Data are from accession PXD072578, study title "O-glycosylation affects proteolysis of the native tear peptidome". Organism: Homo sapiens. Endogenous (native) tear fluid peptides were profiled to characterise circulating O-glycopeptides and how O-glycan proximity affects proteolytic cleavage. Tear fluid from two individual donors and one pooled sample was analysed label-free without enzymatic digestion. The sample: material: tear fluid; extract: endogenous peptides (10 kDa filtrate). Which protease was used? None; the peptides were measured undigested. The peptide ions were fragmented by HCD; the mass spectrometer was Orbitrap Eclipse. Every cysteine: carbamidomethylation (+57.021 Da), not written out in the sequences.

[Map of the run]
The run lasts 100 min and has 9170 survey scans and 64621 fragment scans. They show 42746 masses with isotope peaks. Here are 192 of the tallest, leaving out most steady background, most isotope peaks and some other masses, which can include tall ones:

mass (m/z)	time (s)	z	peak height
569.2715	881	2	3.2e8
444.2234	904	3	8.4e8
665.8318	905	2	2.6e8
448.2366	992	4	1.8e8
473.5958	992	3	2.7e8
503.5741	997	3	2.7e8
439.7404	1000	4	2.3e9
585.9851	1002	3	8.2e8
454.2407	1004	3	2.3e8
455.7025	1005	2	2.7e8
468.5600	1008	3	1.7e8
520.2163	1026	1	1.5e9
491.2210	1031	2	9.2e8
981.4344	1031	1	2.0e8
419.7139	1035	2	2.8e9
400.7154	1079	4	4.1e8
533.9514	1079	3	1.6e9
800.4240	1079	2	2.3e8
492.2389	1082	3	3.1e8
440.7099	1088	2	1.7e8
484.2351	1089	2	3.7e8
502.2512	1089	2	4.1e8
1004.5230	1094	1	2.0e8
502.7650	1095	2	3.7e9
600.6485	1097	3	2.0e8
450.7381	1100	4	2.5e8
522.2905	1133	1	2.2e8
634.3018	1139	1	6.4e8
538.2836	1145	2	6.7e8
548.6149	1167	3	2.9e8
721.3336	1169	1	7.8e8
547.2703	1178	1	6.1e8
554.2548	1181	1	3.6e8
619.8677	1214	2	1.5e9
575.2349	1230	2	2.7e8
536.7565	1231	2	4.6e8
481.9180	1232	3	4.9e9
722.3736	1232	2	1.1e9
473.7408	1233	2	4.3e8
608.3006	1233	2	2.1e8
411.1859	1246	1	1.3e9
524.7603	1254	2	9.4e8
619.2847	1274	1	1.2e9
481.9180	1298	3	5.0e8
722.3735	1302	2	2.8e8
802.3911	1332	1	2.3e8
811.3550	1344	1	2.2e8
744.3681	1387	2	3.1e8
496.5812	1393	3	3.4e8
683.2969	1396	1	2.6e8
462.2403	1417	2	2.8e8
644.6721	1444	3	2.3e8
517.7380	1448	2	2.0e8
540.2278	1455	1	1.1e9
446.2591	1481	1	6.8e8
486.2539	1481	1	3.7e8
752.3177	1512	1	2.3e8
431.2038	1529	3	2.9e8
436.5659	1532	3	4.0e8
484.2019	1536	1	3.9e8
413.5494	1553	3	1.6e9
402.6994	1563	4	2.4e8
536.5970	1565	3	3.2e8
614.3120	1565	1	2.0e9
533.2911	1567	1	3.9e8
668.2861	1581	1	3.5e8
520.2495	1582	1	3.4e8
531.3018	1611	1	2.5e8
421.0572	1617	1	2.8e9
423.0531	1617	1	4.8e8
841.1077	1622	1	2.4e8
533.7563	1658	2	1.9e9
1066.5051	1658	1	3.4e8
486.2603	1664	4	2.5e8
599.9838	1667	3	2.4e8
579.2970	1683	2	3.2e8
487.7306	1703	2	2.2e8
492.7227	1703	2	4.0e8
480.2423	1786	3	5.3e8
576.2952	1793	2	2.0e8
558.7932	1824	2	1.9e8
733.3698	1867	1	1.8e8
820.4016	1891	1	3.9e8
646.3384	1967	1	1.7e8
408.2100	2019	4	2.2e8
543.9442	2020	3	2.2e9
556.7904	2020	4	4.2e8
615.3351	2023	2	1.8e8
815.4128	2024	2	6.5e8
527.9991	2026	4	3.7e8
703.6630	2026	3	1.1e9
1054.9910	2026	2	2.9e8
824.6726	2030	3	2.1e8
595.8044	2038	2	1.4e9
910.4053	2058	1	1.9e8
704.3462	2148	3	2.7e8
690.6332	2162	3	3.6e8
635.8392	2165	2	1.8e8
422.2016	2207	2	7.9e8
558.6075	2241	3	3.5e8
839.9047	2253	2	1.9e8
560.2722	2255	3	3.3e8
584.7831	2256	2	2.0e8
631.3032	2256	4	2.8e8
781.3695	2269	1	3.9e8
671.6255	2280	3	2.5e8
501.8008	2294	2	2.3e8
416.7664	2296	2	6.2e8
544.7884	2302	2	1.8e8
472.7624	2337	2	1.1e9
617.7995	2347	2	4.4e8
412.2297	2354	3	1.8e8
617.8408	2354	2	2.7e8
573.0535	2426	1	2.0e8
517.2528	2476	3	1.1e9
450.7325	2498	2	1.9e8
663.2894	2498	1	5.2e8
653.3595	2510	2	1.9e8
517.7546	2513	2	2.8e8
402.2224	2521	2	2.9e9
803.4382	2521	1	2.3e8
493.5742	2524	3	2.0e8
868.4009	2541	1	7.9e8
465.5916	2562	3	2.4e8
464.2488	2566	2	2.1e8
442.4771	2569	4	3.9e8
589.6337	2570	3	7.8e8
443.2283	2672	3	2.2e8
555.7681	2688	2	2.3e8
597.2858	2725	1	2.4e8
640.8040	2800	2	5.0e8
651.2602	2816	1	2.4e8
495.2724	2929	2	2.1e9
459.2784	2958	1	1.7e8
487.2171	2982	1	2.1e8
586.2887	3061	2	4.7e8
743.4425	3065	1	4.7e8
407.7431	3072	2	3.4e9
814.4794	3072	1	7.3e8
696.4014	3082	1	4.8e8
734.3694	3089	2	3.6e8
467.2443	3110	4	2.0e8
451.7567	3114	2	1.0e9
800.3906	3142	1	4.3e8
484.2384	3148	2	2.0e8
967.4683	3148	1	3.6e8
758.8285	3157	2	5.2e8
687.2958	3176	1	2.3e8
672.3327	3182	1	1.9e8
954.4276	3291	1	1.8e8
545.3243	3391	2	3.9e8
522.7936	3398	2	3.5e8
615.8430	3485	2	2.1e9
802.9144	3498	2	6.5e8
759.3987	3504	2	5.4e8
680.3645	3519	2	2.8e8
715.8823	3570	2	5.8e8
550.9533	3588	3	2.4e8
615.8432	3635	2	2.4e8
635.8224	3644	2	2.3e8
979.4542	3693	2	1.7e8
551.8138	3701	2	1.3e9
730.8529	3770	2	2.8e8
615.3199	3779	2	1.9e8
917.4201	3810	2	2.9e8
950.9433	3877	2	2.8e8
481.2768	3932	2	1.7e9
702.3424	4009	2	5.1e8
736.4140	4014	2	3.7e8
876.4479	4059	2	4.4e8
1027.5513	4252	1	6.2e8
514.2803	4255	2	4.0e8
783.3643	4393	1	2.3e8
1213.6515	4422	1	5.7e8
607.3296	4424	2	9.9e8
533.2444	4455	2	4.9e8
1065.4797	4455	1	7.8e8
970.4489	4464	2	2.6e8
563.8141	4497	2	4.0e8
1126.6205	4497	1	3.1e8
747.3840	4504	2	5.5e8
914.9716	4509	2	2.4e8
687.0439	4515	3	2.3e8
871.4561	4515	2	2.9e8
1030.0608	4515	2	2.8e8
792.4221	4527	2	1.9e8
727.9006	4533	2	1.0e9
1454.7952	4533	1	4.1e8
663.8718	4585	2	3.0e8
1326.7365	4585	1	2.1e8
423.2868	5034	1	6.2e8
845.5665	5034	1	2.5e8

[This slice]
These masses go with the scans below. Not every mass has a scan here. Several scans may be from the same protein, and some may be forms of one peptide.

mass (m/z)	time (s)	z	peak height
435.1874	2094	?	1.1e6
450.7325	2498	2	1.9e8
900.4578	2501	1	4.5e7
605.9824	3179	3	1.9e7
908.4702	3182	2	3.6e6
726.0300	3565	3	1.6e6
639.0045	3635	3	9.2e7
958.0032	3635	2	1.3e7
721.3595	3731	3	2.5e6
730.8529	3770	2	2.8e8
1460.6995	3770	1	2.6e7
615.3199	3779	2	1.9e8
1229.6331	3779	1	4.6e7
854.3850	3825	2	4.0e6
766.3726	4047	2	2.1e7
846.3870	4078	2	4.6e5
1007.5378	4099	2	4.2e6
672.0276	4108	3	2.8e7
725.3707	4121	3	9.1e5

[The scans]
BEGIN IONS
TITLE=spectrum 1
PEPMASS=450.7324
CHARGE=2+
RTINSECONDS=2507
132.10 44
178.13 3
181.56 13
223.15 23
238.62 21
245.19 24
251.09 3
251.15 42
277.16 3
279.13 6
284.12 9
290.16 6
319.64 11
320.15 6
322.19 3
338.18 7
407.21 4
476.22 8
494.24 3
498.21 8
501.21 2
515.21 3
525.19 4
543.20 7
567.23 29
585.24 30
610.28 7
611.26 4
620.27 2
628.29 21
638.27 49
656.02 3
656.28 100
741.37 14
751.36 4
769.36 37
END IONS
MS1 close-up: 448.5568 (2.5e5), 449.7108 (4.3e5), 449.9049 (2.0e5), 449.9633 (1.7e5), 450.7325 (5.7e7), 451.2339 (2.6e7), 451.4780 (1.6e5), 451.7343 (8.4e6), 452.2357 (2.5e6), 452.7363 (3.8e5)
Assigned peaks:
- 132.10: y1+ +L
- 245.19: y2+ +L
- 251.15: b2+ +HL
- 338.18: b3+ +S
- 498.21: b4+ +C
- 585.24: b5+ +S
- 656.28: b6+ +A
- 769.36: b7+ +L
- 567.23: b5-H2O+
- 284.12: b5-H2O++
- 638.27: b6-H2O+
- 319.64: b6-H2O++
- 223.15: a2+
- 628.29: a6+
- 741.37: a7+
Call: HLSCSALL
Assignment confidence: near certain, 99%

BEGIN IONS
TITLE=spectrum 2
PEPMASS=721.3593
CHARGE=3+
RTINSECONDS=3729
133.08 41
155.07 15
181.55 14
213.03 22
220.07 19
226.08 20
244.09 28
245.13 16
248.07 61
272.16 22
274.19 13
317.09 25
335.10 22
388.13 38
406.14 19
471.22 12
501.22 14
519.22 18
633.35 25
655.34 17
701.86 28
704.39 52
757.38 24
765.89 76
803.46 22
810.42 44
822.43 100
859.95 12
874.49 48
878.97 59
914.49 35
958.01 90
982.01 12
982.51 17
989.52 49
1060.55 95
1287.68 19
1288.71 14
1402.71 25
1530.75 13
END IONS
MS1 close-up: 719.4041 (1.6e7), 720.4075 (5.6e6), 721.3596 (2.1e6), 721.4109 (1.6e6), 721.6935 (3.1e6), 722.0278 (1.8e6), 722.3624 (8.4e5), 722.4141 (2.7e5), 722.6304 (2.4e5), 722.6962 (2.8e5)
Assigned peaks:
- 274.19: y2+ +RV
- 633.35: y5+ +CAK
- 704.39: y6+ +A
- 803.46: y7+ +V
- 874.49: y8+ +A
- 989.52: y9+ +D
- 1060.55: y10+ +A
- 1287.68: y12+ +NI
- 1402.71: y13+ +D
- 701.86: y13++
- 1530.75: y14+ +Q
- 765.89: y14++
- 822.43: y15++ +L
- 878.97: y16++ +L
- 914.49: y17++ +A
- 958.01: y18++ +S
- 248.07: b2+ +SC
- 335.10: b3+ +S
- 406.14: b4+ +A
- 519.22: b5+ +L
- 757.38: y14-NH3++
- 317.09: b3-H2O+
- 388.13: b4-H2O+
- 501.22: b5-H2O+
- 220.07: a2+
- 244.09: int. QD
- 272.16: int. SAL
Call: SCSALLQDNIADAVACAKRV
Assignment confidence: near certain, 99%

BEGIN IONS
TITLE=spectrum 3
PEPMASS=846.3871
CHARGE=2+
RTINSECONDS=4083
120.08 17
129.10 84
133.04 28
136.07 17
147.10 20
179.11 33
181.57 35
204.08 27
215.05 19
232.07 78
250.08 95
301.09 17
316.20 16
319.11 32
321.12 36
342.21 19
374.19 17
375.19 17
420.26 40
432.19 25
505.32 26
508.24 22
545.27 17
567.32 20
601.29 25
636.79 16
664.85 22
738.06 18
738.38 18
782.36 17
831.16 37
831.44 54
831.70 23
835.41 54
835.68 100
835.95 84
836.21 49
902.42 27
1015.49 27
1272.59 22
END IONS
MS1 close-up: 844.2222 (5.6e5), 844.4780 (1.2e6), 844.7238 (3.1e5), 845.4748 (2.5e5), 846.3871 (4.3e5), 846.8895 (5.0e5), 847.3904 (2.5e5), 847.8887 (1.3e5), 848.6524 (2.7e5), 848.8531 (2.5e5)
Assigned peaks:
- 250.08: y2+ +CA
- 321.12: y3+ +A
- 319.11: b3+ +CSA
- 432.19: b4+ +L
- 545.27: b5+ +L
- 902.42: b8+ +QDN
- 1015.49: b9+ +I
- 1272.59: b12+ +ADA
- 232.07: y2-H2O+
- 301.09: b3-H2O+
- 133.04: a1+
Call: CSALLQDNIADAVACA
Assignment confidence: near certain, 99%

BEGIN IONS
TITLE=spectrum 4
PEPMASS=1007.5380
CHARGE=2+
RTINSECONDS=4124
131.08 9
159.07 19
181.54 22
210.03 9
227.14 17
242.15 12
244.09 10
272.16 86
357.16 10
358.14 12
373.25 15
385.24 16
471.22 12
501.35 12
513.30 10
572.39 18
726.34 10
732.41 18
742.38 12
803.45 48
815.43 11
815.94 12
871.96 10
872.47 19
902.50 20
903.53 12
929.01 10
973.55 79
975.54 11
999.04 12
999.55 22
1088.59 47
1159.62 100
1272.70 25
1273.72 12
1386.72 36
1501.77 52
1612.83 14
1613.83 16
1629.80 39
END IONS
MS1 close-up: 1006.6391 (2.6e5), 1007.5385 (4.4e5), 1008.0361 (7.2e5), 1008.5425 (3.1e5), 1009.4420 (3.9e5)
Assigned peaks:
- 373.25: y3+ +RVV
- 501.35: y4+ +K
- 572.39: y5+ +A
- 732.41: y6+ +C
- 803.45: y7+ +A
- 973.55: y9+ +AV
- 1088.59: y10+ +D
- 1159.62: y11+ +A
- 1272.70: y12+ +I
- 1501.77: y14+ +DN
- 815.43: y15++ +Q
- 871.96: y16++ +L
- 159.07: b2+ +SA
- 272.16: b3+ +L
- 385.24: b4+ +L
- 513.30: b5+ +Q
- 742.38: b7+ +DN
- 1612.83: y15-NH3+
- 131.08: a2+
- 999.04: parent-NH3++
- 242.15: int. LQ
- 244.09: int. QD
- 471.22: int. LQDN
- 1613.83: y15-NH3+ 13C
Call: SALLQDNIADAVACAKRVV
Assignment confidence: near certain, 99%

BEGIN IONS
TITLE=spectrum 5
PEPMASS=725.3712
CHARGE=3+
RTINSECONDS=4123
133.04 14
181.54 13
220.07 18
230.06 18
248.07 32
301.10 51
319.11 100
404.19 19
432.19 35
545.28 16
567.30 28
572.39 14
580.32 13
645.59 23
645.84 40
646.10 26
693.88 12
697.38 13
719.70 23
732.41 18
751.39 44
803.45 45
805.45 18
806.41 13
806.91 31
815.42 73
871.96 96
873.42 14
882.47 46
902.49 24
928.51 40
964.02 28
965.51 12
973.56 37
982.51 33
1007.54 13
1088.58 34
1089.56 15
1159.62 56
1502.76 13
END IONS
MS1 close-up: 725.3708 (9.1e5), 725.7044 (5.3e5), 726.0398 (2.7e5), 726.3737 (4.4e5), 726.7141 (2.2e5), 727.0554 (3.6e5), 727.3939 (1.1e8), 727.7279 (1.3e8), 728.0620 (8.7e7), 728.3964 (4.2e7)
Relative to scan 4, this peptide measures about 160.03 Da heavier. Shared peaks include that scan's y6+, y7+, y9+, y10+, y11+, y15++ and y16++. Shifted by that mass: scan 4's b2+ to 319.11 (b3+ here), b3+ to 432.19 (b4+ here), b4+ to 545.28 (b5+ here).
Assigned peaks:
- 732.41: y6+
- 803.45: y7+ +A
- 973.56: y9+ +AV
- 1088.58: y10+ +D
- 1159.62: y11+ +A
- 580.32: y11++
- 693.88: y13++ +NI
- 751.39: y14++ +D
- 815.42: y15++ +Q
- 871.96: y16++ +L
- 928.51: y17++ +L
- 964.02: y18++ +A
- 1007.54: y19++ +S
- 248.07: b2+ +CS
- 319.11: b3+ +A
- 432.19: b4+ +L
- 545.28: b5+ +L
- 806.41: y15-H2O++
- 806.91: y15-NH3++
- 301.10: b3-H2O+
- 133.04: a1+
- 220.07: a2+
- 404.19: a4+
- 719.70: parent-NH3+++
Call: CSALLQDNIADAVACAKRVV
Assignment confidence: near certain, 99%

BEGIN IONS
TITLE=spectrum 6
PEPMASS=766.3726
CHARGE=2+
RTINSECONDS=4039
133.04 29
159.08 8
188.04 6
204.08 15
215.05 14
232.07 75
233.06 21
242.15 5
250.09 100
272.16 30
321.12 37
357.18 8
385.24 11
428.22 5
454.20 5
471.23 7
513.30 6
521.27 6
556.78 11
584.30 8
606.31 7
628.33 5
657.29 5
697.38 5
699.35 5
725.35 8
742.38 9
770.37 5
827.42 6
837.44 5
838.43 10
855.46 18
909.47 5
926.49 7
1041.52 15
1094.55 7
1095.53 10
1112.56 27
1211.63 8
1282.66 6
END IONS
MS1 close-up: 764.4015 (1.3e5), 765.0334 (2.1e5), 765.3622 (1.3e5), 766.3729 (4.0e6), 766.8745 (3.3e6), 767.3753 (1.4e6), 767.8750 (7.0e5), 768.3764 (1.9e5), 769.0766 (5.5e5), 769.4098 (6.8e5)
Relative to scan 3, this peptide measures about 160.03 Da lighter. Recurring here: scan 3's y2+ and y3+. Shifted by that mass: scan 3's b3+ to 159.08 (b2+ here), b4+ to 272.16 (b3+ here), b5+ to 385.24 (b4+ here), b8+ to 742.38 (b7+ here), b9+ to 855.46 (b8+ here).
Assigned peaks:
- 250.09: y2+ +CA
- 321.12: y3+ +A
- 159.08: b2+ +SA
- 272.16: b3+ +L
- 385.24: b4+ +L
- 513.30: b5+ +Q
- 628.33: b6+ +D
- 742.38: b7+ +N
- 855.46: b8+ +I
- 926.49: b9+ +A
- 1041.52: b10+ +D
- 1112.56: b11+ +A
- 1211.63: b12+ +V
- 1282.66: b13+ +A
- 232.07: y2-H2O+
- 725.35: b7-NH3+
- 837.44: b8-H2O+
- 838.43: b8-NH3+
- 909.47: b9-NH3+
- 1094.55: b11-H2O+
- 1095.53: b11-NH3+
- 242.15: int. LQ
- 357.18: int. LQD
- 133.04: immonium C(cam)
Call: SALLQDNIADAVACA
Assignment confidence: near certain, 99%

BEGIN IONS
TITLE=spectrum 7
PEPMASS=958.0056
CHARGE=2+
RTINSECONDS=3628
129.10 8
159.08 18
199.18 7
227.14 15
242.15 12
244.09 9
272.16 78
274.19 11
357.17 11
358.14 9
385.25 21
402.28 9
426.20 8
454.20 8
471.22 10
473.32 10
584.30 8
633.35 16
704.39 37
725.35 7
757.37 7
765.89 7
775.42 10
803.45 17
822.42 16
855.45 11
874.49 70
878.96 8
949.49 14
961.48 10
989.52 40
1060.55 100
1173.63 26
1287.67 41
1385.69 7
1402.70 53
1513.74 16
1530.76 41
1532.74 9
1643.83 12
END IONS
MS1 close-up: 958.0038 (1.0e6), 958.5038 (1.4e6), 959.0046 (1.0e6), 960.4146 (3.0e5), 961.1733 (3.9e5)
Against scan 4, the neutral mass is about 99.06 Da lighter. Recurring here: scan 4's b2+, b3+ and b4+. Moved by the same mass: scan 4's y3+ to 274.19 (y2+ here), y4+ to 402.28 (y3+ here), y5+ to 473.32 (y4+ here), y6+ to 633.35 (y5+ here), y7+ to 704.39 (y6+ here).
Assigned peaks:
- 274.19: y2+ +RV
- 402.28: y3+ +K
- 473.32: y4+ +A
- 633.35: y5+ +C
- 704.39: y6+ +A
- 803.45: y7+ +V
- 874.49: y8+ +A
- 989.52: y9+ +D
- 1060.55: y10+ +A
- 1173.63: y11+ +I
- 1287.67: y12+ +N
- 1402.70: y13+ +D
- 1530.76: y14+ +Q
- 765.89: y14++
- 1643.83: y15+ +L
- 822.42: y15++
- 878.96: y16++ +L
- 159.08: b2+ +SA
- 272.16: b3+ +L
- 385.25: b4+ +L
- 855.45: b8+
- 1513.74: b15+
- 1385.69: y13-NH3+
- 757.37: y14-NH3++
- 725.35: b7-NH3+
- 949.49: parent-NH3++
- 242.15: int. LQ
- 244.09: int. QD
- 357.17: int. LQD
Call: SALLQDNIADAVACAKRV
Assignment confidence: near certain, 99%

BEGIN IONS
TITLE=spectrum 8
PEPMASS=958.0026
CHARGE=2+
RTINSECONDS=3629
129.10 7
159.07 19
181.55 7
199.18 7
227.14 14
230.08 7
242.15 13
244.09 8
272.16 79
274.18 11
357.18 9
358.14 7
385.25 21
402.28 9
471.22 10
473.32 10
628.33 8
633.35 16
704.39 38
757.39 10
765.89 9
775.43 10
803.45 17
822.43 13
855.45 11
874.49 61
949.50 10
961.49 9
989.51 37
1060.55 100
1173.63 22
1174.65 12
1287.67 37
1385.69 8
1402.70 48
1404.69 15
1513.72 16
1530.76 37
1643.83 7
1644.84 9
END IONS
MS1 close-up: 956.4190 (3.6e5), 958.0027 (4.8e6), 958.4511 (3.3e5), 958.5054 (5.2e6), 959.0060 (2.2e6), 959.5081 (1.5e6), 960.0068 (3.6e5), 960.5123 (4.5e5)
The same precursor as scan 7 and at about the same time. Shared peaks include that scan's y10+, y11+, y12+, y13+, y14+, y14++, y15+ and y15++.
Assigned peaks:
- 274.18: y2+ +RV
- 402.28: y3+ +K
- 473.32: y4+ +A
- 633.35: y5+ +C
- 704.39: y6+ +A
- 803.45: y7+ +V
- 874.49: y8+ +A
- 989.51: y9+ +D
- 1060.55: y10+ +A
- 1173.63: y11+ +I
- 1287.67: y12+ +N
- 1402.70: y13+ +D
- 1530.76: y14+ +Q
- 765.89: y14++
- 1643.83: y15+ +L
- 822.43: y15++
- 159.07: b2+ +SA
- 272.16: b3+ +L
- 385.25: b4+ +L
- 628.33: b6+ +QD
- 855.45: b8+ +NI
- 1513.72: b15+
- 1385.69: y13-NH3+
- 757.39: y14-NH3++
- 949.50: parent-NH3++
- 230.08: int. DN
- 242.15: int. LQ
- 244.09: int. QD
- 357.18: int. LQD
- 1644.84: y15+ 13C
Call: SALLQDNIADAVACAKRV
Assignment confidence: near certain, 99%

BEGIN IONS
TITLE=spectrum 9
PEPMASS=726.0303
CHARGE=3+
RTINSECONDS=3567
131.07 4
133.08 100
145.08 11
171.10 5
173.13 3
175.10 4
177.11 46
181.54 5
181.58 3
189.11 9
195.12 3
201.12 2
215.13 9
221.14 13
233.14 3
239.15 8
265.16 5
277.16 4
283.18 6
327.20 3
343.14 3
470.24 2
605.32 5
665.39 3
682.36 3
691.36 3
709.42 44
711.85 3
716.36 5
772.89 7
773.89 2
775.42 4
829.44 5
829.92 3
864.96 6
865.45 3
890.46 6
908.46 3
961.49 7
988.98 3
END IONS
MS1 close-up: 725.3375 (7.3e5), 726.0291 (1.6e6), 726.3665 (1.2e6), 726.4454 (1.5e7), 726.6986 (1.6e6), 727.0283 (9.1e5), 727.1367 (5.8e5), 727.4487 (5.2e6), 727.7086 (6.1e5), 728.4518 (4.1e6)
Assigned peaks:
- 605.32: y5+
- 775.42: y7+ +AV
- 890.46: y8+ +D
- 961.49: y9+ +A
- 716.36: y13++
- 772.89: y14++ +L
- 829.44: y15++ +L
- 864.96: y16++ +A
- 908.46: y17++ +S
- 201.12: b2+ +LS
- 343.14: b3-H2O+
- 173.13: a2+
Call: LSCSALLQDNIADAVACAKR
Assignment confidence: near certain, 99%

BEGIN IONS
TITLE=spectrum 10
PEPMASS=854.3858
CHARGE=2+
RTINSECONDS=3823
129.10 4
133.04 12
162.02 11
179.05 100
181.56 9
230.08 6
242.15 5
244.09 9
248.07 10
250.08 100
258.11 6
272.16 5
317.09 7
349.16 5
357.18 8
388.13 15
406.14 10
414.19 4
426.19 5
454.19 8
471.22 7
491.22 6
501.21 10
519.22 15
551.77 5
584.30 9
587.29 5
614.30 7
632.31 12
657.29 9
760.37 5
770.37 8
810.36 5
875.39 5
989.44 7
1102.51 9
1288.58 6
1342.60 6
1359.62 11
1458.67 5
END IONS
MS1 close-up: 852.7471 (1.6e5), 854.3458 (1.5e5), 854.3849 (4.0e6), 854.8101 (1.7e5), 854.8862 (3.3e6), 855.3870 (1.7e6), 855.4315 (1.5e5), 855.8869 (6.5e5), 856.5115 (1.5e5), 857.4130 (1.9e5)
Against scan 2, this peptide measures about 454.30 Da lighter. Recurring here: scan 2's b2+, b4+ and b5+. Moved by the same mass: scan 2's y5+ to 179.05 (y1+ here), y6+ to 250.08 (y2+ here), y7+ to 349.16 (y3+ here).
Assigned peaks:
- 179.05: y1+ +C
- 250.08: y2+ +A
- 349.16: y3+ +V
- 248.07: b2+ +SC
- 406.14: b4+ +SA
- 519.22: b5+ +L
- 632.31: b6+ +L
- 760.37: b7+ +Q
- 875.39: b8+ +D
- 989.44: b9+ +N
- 1102.51: b10+ +I
- 1288.58: b12+ +AD
- 1359.62: b13+ +A
- 1458.67: b14+ +V
- 317.09: b3-H2O+
- 388.13: b4-H2O+
- 501.21: b5-H2O+
- 614.30: b6-H2O+
- 1342.60: b13-NH3+
- 230.08: int. DN
- 242.15: int. LQ
- 244.09: int. QD
- 258.11: int. ADA
- 272.16: int. SAL
- 357.18: int. LQD
- 471.22: int. LQDN
- 133.04: immonium C(cam)
Call: SCSALLQDNIADAVAC
Assignment confidence: near certain, 99%

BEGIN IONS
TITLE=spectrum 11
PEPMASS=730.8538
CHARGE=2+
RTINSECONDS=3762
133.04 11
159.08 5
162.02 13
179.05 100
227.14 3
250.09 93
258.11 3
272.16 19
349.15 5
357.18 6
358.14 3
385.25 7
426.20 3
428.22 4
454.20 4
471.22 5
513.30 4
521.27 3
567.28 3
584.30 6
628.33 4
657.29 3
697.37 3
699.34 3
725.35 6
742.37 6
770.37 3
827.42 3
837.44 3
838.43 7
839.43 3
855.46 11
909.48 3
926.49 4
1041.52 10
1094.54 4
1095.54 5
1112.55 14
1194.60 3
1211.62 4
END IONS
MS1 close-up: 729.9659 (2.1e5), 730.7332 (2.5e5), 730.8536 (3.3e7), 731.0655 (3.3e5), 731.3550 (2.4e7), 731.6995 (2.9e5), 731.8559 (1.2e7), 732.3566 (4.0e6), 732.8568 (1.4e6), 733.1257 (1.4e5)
Against scan 6, this peptide measures about 71.04 Da lighter. Recurring here: scan 6's b5+, b6+, b7+, b8+, b9+, b10+, b11+ and b12+. Moved by the same mass: that scan's y2+ to 179.05 (y1+ here), y3+ to 250.09 (y2+ here).
Assigned peaks:
- 179.05: y1+ +C
- 250.09: y2+ +A
- 349.15: y3+ +V
- 159.08: b2+ +SA
- 272.16: b3+ +L
- 385.25: b4+ +L
- 513.30: b5+ +Q
- 628.33: b6+ +D
- 742.37: b7+ +N
- 855.46: b8+ +I
- 926.49: b9+ +A
- 1041.52: b10+ +D
- 1112.55: b11+ +A
- 1211.62: b12+ +V
- 725.35: b7-NH3+
- 837.44: b8-H2O+
- 838.43: b8-NH3+
- 1094.54: b11-H2O+
- 1095.54: b11-NH3+
- 1194.60: b12-NH3+
- 258.11: int. ADA
- 357.18: int. LQD
- 471.22: int. LQDN
- 133.04: immonium C(cam)
Call: SALLQDNIADAVAC
Assignment confidence: near certain, 99%

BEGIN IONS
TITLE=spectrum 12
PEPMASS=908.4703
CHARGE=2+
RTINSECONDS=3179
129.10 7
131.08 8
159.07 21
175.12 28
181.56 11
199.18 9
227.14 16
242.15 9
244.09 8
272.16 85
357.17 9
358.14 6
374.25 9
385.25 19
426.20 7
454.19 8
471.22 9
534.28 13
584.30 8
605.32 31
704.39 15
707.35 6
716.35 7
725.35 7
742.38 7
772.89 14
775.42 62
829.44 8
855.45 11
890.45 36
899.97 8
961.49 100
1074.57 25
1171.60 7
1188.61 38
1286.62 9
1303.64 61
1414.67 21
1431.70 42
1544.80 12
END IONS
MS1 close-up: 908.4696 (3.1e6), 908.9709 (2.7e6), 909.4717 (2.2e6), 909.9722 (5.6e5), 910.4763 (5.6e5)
Compared with scan 8, the neutral mass is about 99.06 Da lighter. Shared peaks include that scan's b2+, b3+, b4+ and b8+. Moved by the same mass: scan 8's y2+ to 175.12 (y1+ here), y4+ to 374.25 (y3+ here), y5+ to 534.28 (y4+ here), y6+ to 605.32 (y5+ here), y7+ to 704.39 (y6+ here).
Assigned peaks:
- 175.12: y1+ +R
- 374.25: y3+ +AK
- 534.28: y4+ +C
- 605.32: y5+ +A
- 704.39: y6+ +V
- 775.42: y7+ +A
- 890.45: y8+ +D
- 961.49: y9+ +A
- 1074.57: y10+ +I
- 1188.61: y11+ +N
- 1303.64: y12+ +D
- 1431.70: y13+ +Q
- 716.35: y13++
- 1544.80: y14+ +L
- 772.89: y14++
- 829.44: y15++ +L
- 159.07: b2+ +SA
- 272.16: b3+ +L
- 385.25: b4+ +L
- 742.38: b7+ +QDN
- 855.45: b8+ +I
- 1171.60: y11-NH3+
- 1286.62: y12-NH3+
- 1414.67: y13-NH3+
- 707.35: y13-H2O++
- 725.35: b7-NH3+
- 131.08: a2+
- 899.97: parent-NH3++
- 242.15: int. LQ
- 244.09: int. QD
- 357.17: int. LQD
- 358.14: int. QDN
- 471.22: int. LQDN
Call: SALLQDNIADAVACAKR
Assignment confidence: near certain, 99%

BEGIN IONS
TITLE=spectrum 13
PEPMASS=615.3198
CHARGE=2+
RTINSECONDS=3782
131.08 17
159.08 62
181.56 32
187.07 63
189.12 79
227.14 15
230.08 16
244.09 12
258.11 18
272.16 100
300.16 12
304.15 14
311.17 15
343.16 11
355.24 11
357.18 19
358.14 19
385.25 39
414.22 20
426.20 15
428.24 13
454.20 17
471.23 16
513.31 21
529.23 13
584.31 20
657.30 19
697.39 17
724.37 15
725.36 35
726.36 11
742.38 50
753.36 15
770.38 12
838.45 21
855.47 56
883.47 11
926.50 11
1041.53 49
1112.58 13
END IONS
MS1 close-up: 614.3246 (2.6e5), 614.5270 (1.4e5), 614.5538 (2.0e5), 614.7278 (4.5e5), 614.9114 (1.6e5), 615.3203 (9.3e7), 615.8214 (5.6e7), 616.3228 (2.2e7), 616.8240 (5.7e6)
Relative to scan 11, the neutral mass is about 231.07 Da lighter. Recurring here: scan 11's b3+, b4+, b5+, b7+, b8+, b9+, b10+ and b11+.
Assigned peaks:
- 189.12: y2+ +AV
- 304.15: y3+ +D
- 159.08: b2+ +SA
- 272.16: b3+ +L
- 385.25: b4+ +L
- 513.31: b5+ +Q
- 742.38: b7+ +DN
- 855.47: b8+ +I
- 926.50: b9+ +A
- 1041.53: b10+ +D
- 1112.58: b11+ +A
- 357.18: y4-H2O+
- 584.31: y6-H2O+
- 724.37: b7-H2O+
- 725.36: b7-NH3+
- 838.45: b8-NH3+
- 131.08: a2+
- 187.07: int. AD
- 230.08: int. DN
- 244.09: int. QD
- 258.11: int. ADA
- 300.16: int. IAD
- 343.16: int. DNI
- 355.24: int. LLQ
- 471.23: int. LQDN
Call: SALLQDNIADAV
Assignment confidence: near certain, 99%

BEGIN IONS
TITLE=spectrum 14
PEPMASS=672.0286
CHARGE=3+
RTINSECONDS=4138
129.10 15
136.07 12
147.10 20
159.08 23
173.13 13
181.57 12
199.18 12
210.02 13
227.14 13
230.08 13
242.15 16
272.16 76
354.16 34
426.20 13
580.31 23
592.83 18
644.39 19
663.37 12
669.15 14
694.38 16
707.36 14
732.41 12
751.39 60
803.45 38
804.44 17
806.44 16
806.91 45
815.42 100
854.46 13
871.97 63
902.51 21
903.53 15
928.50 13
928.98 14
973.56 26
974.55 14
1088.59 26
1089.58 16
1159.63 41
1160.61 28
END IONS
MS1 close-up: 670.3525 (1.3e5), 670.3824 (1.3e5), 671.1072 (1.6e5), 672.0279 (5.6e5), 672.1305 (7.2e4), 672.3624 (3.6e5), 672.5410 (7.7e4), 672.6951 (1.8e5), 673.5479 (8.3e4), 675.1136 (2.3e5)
The same neutral mass as scan 4, at another charge and at about the same time. Recurring here: scan 4's b3+, y6+, y7+, y9+, y10+, y11+, y15++ and y16++.
Assigned peaks:
- 732.41: y6+
- 803.45: y7+ +A
- 902.51: y8+ +V
- 973.56: y9+ +A
- 1088.59: y10+ +D
- 1159.63: y11+ +A
- 580.31: y11++
- 751.39: y14++ +DNI
- 815.42: y15++ +Q
- 871.97: y16++ +L
- 928.50: y17++ +L
- 159.08: b2+ +SA
- 272.16: b3+ +L
- 806.91: y15-NH3++
- 230.08: int. DN
- 242.15: int. LQ
Call: SALLQDNIADAVACAKRVV
Assignment confidence: near certain, 99%

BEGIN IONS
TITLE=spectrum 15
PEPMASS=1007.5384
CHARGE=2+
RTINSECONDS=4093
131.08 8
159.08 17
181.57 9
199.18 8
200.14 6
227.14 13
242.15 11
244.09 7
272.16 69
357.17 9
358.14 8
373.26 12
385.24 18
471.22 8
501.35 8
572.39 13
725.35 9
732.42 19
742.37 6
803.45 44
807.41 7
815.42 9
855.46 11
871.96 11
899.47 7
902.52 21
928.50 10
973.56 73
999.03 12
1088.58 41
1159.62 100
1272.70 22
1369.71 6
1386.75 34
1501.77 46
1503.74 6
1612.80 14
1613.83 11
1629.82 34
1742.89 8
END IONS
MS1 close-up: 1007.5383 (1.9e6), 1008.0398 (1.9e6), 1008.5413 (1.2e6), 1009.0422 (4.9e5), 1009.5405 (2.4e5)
Same precursor as scan 4. Recurring here: that scan's y7+, y9+, y10+, y11+, y12+, y14+, y15++ and y16++.
Assigned peaks:
- 373.26: y3+ +RVV
- 501.35: y4+ +K
- 572.39: y5+ +A
- 732.42: y6+ +C
- 803.45: y7+ +A
- 902.52: y8+ +V
- 973.56: y9+ +A
- 1088.58: y10+ +D
- 1159.62: y11+ +A
- 1272.70: y12+ +I
- 1386.75: y13+ +N
- 1501.77: y14+ +D
- 1629.82: y15+ +Q
- 815.42: y15++
- 1742.89: y16+ +L
- 871.96: y16++
- 928.50: y17++ +L
- 159.08: b2+ +SA
- 272.16: b3+ +L
- 385.24: b4+ +L
- 742.37: b7+ +QDN
- 855.46: b8+ +I
- 899.47: b17++
- 1369.71: y13-NH3+
- 1612.80: y15-NH3+
- 725.35: b7-NH3+
- 131.08: a2+
- 999.03: parent-NH3++
- 200.14: int. AK
- 242.15: int. LQ
- 244.09: int. QD
- 357.17: int. LQD
- 358.14: int. QDN
- 471.22: int. LQDN
Call: SALLQDNIADAVACAKRVV
Assignment confidence: near certain, 99%

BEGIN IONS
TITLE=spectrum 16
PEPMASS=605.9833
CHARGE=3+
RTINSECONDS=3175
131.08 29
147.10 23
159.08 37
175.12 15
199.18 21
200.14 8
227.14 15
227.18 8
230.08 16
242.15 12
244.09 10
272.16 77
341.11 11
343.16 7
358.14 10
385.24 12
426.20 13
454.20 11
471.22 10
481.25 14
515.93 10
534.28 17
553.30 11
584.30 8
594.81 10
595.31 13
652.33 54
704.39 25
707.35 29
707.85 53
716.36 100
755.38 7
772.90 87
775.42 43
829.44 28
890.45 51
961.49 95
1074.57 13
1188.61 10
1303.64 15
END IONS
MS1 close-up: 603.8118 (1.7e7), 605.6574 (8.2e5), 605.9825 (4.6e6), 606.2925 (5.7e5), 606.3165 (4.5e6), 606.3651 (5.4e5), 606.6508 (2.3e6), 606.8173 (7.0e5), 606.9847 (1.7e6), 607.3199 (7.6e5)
Same neutral mass as scan 12, in a different charge state and at about the same time. Recurring here: that scan's y8+, y9+, y10+, y11+, y12+, y13++, y14++ and y15++.
Assigned peaks:
- 175.12: y1+ +R
- 534.28: y4+ +CAK
- 704.39: y6+ +VA
- 775.42: y7+ +A
- 890.45: y8+ +D
- 961.49: y9+ +A
- 481.25: y9++
- 1074.57: y10+ +I
- 1188.61: y11+ +N
- 594.81: y11++
- 1303.64: y12+ +D
- 652.33: y12++
- 716.36: y13++ +Q
- 772.90: y14++ +L
- 829.44: y15++ +L
- 553.30: y15+++
- 159.08: b2+ +SA
- 272.16: b3+ +L
- 385.24: b4+ +L
- 707.35: y13-H2O++
- 707.85: y13-NH3++
- 131.08: a2+
- 199.18: int. LL-CO
- 200.14: int. AK
- 227.18: int. LL
- 230.08: int. DN
- 242.15: int. LQ
- 244.09: int. QD
- 343.16: int. DNI
- 358.14: int. QDN
- 471.22: int. LQDN
- 595.31: y11++ 13C
Call: SALLQDNIADAVACAKR
Assignment confidence: near certain, 99%

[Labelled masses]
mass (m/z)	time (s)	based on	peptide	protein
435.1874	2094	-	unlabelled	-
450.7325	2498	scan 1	HLSCSALL	LYZ
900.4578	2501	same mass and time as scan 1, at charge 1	HLSCSALL	LYZ
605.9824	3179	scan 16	SALLQDNIADAVACAKR	LYZ
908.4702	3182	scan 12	SALLQDNIADAVACAKR	LYZ
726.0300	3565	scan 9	LSCSALLQDNIADAVACAKR	LYZ
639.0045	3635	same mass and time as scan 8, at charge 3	SALLQDNIADAVACAKRV	LYZ
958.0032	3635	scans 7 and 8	SALLQDNIADAVACAKRV	LYZ
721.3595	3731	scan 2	SCSALLQDNIADAVACAKRV	LYZ
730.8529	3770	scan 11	SALLQDNIADAVAC	LYZ
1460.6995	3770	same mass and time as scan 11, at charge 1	SALLQDNIADAVAC	LYZ
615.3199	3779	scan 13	SALLQDNIADAV	LYZ
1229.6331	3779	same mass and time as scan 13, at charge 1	SALLQDNIADAV	LYZ
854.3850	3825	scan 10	SCSALLQDNIADAVAC	LYZ
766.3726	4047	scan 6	SALLQDNIADAVACA	LYZ
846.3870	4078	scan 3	CSALLQDNIADAVACA	LYZ
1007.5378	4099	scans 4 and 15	SALLQDNIADAVACAKRVV	LYZ
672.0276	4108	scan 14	SALLQDNIADAVACAKRVV	LYZ
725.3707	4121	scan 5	CSALLQDNIADAVACAKRVV	LYZ

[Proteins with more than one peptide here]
- Scans 1, 2, 3, 4, 5, 6, 7, 8, 9, 10, 11, 12, 13, 14, 15 and 16: 12 peptides of Lysozyme C (LYZ, P61626). These scans cover residues 96-118 of its 148 residues.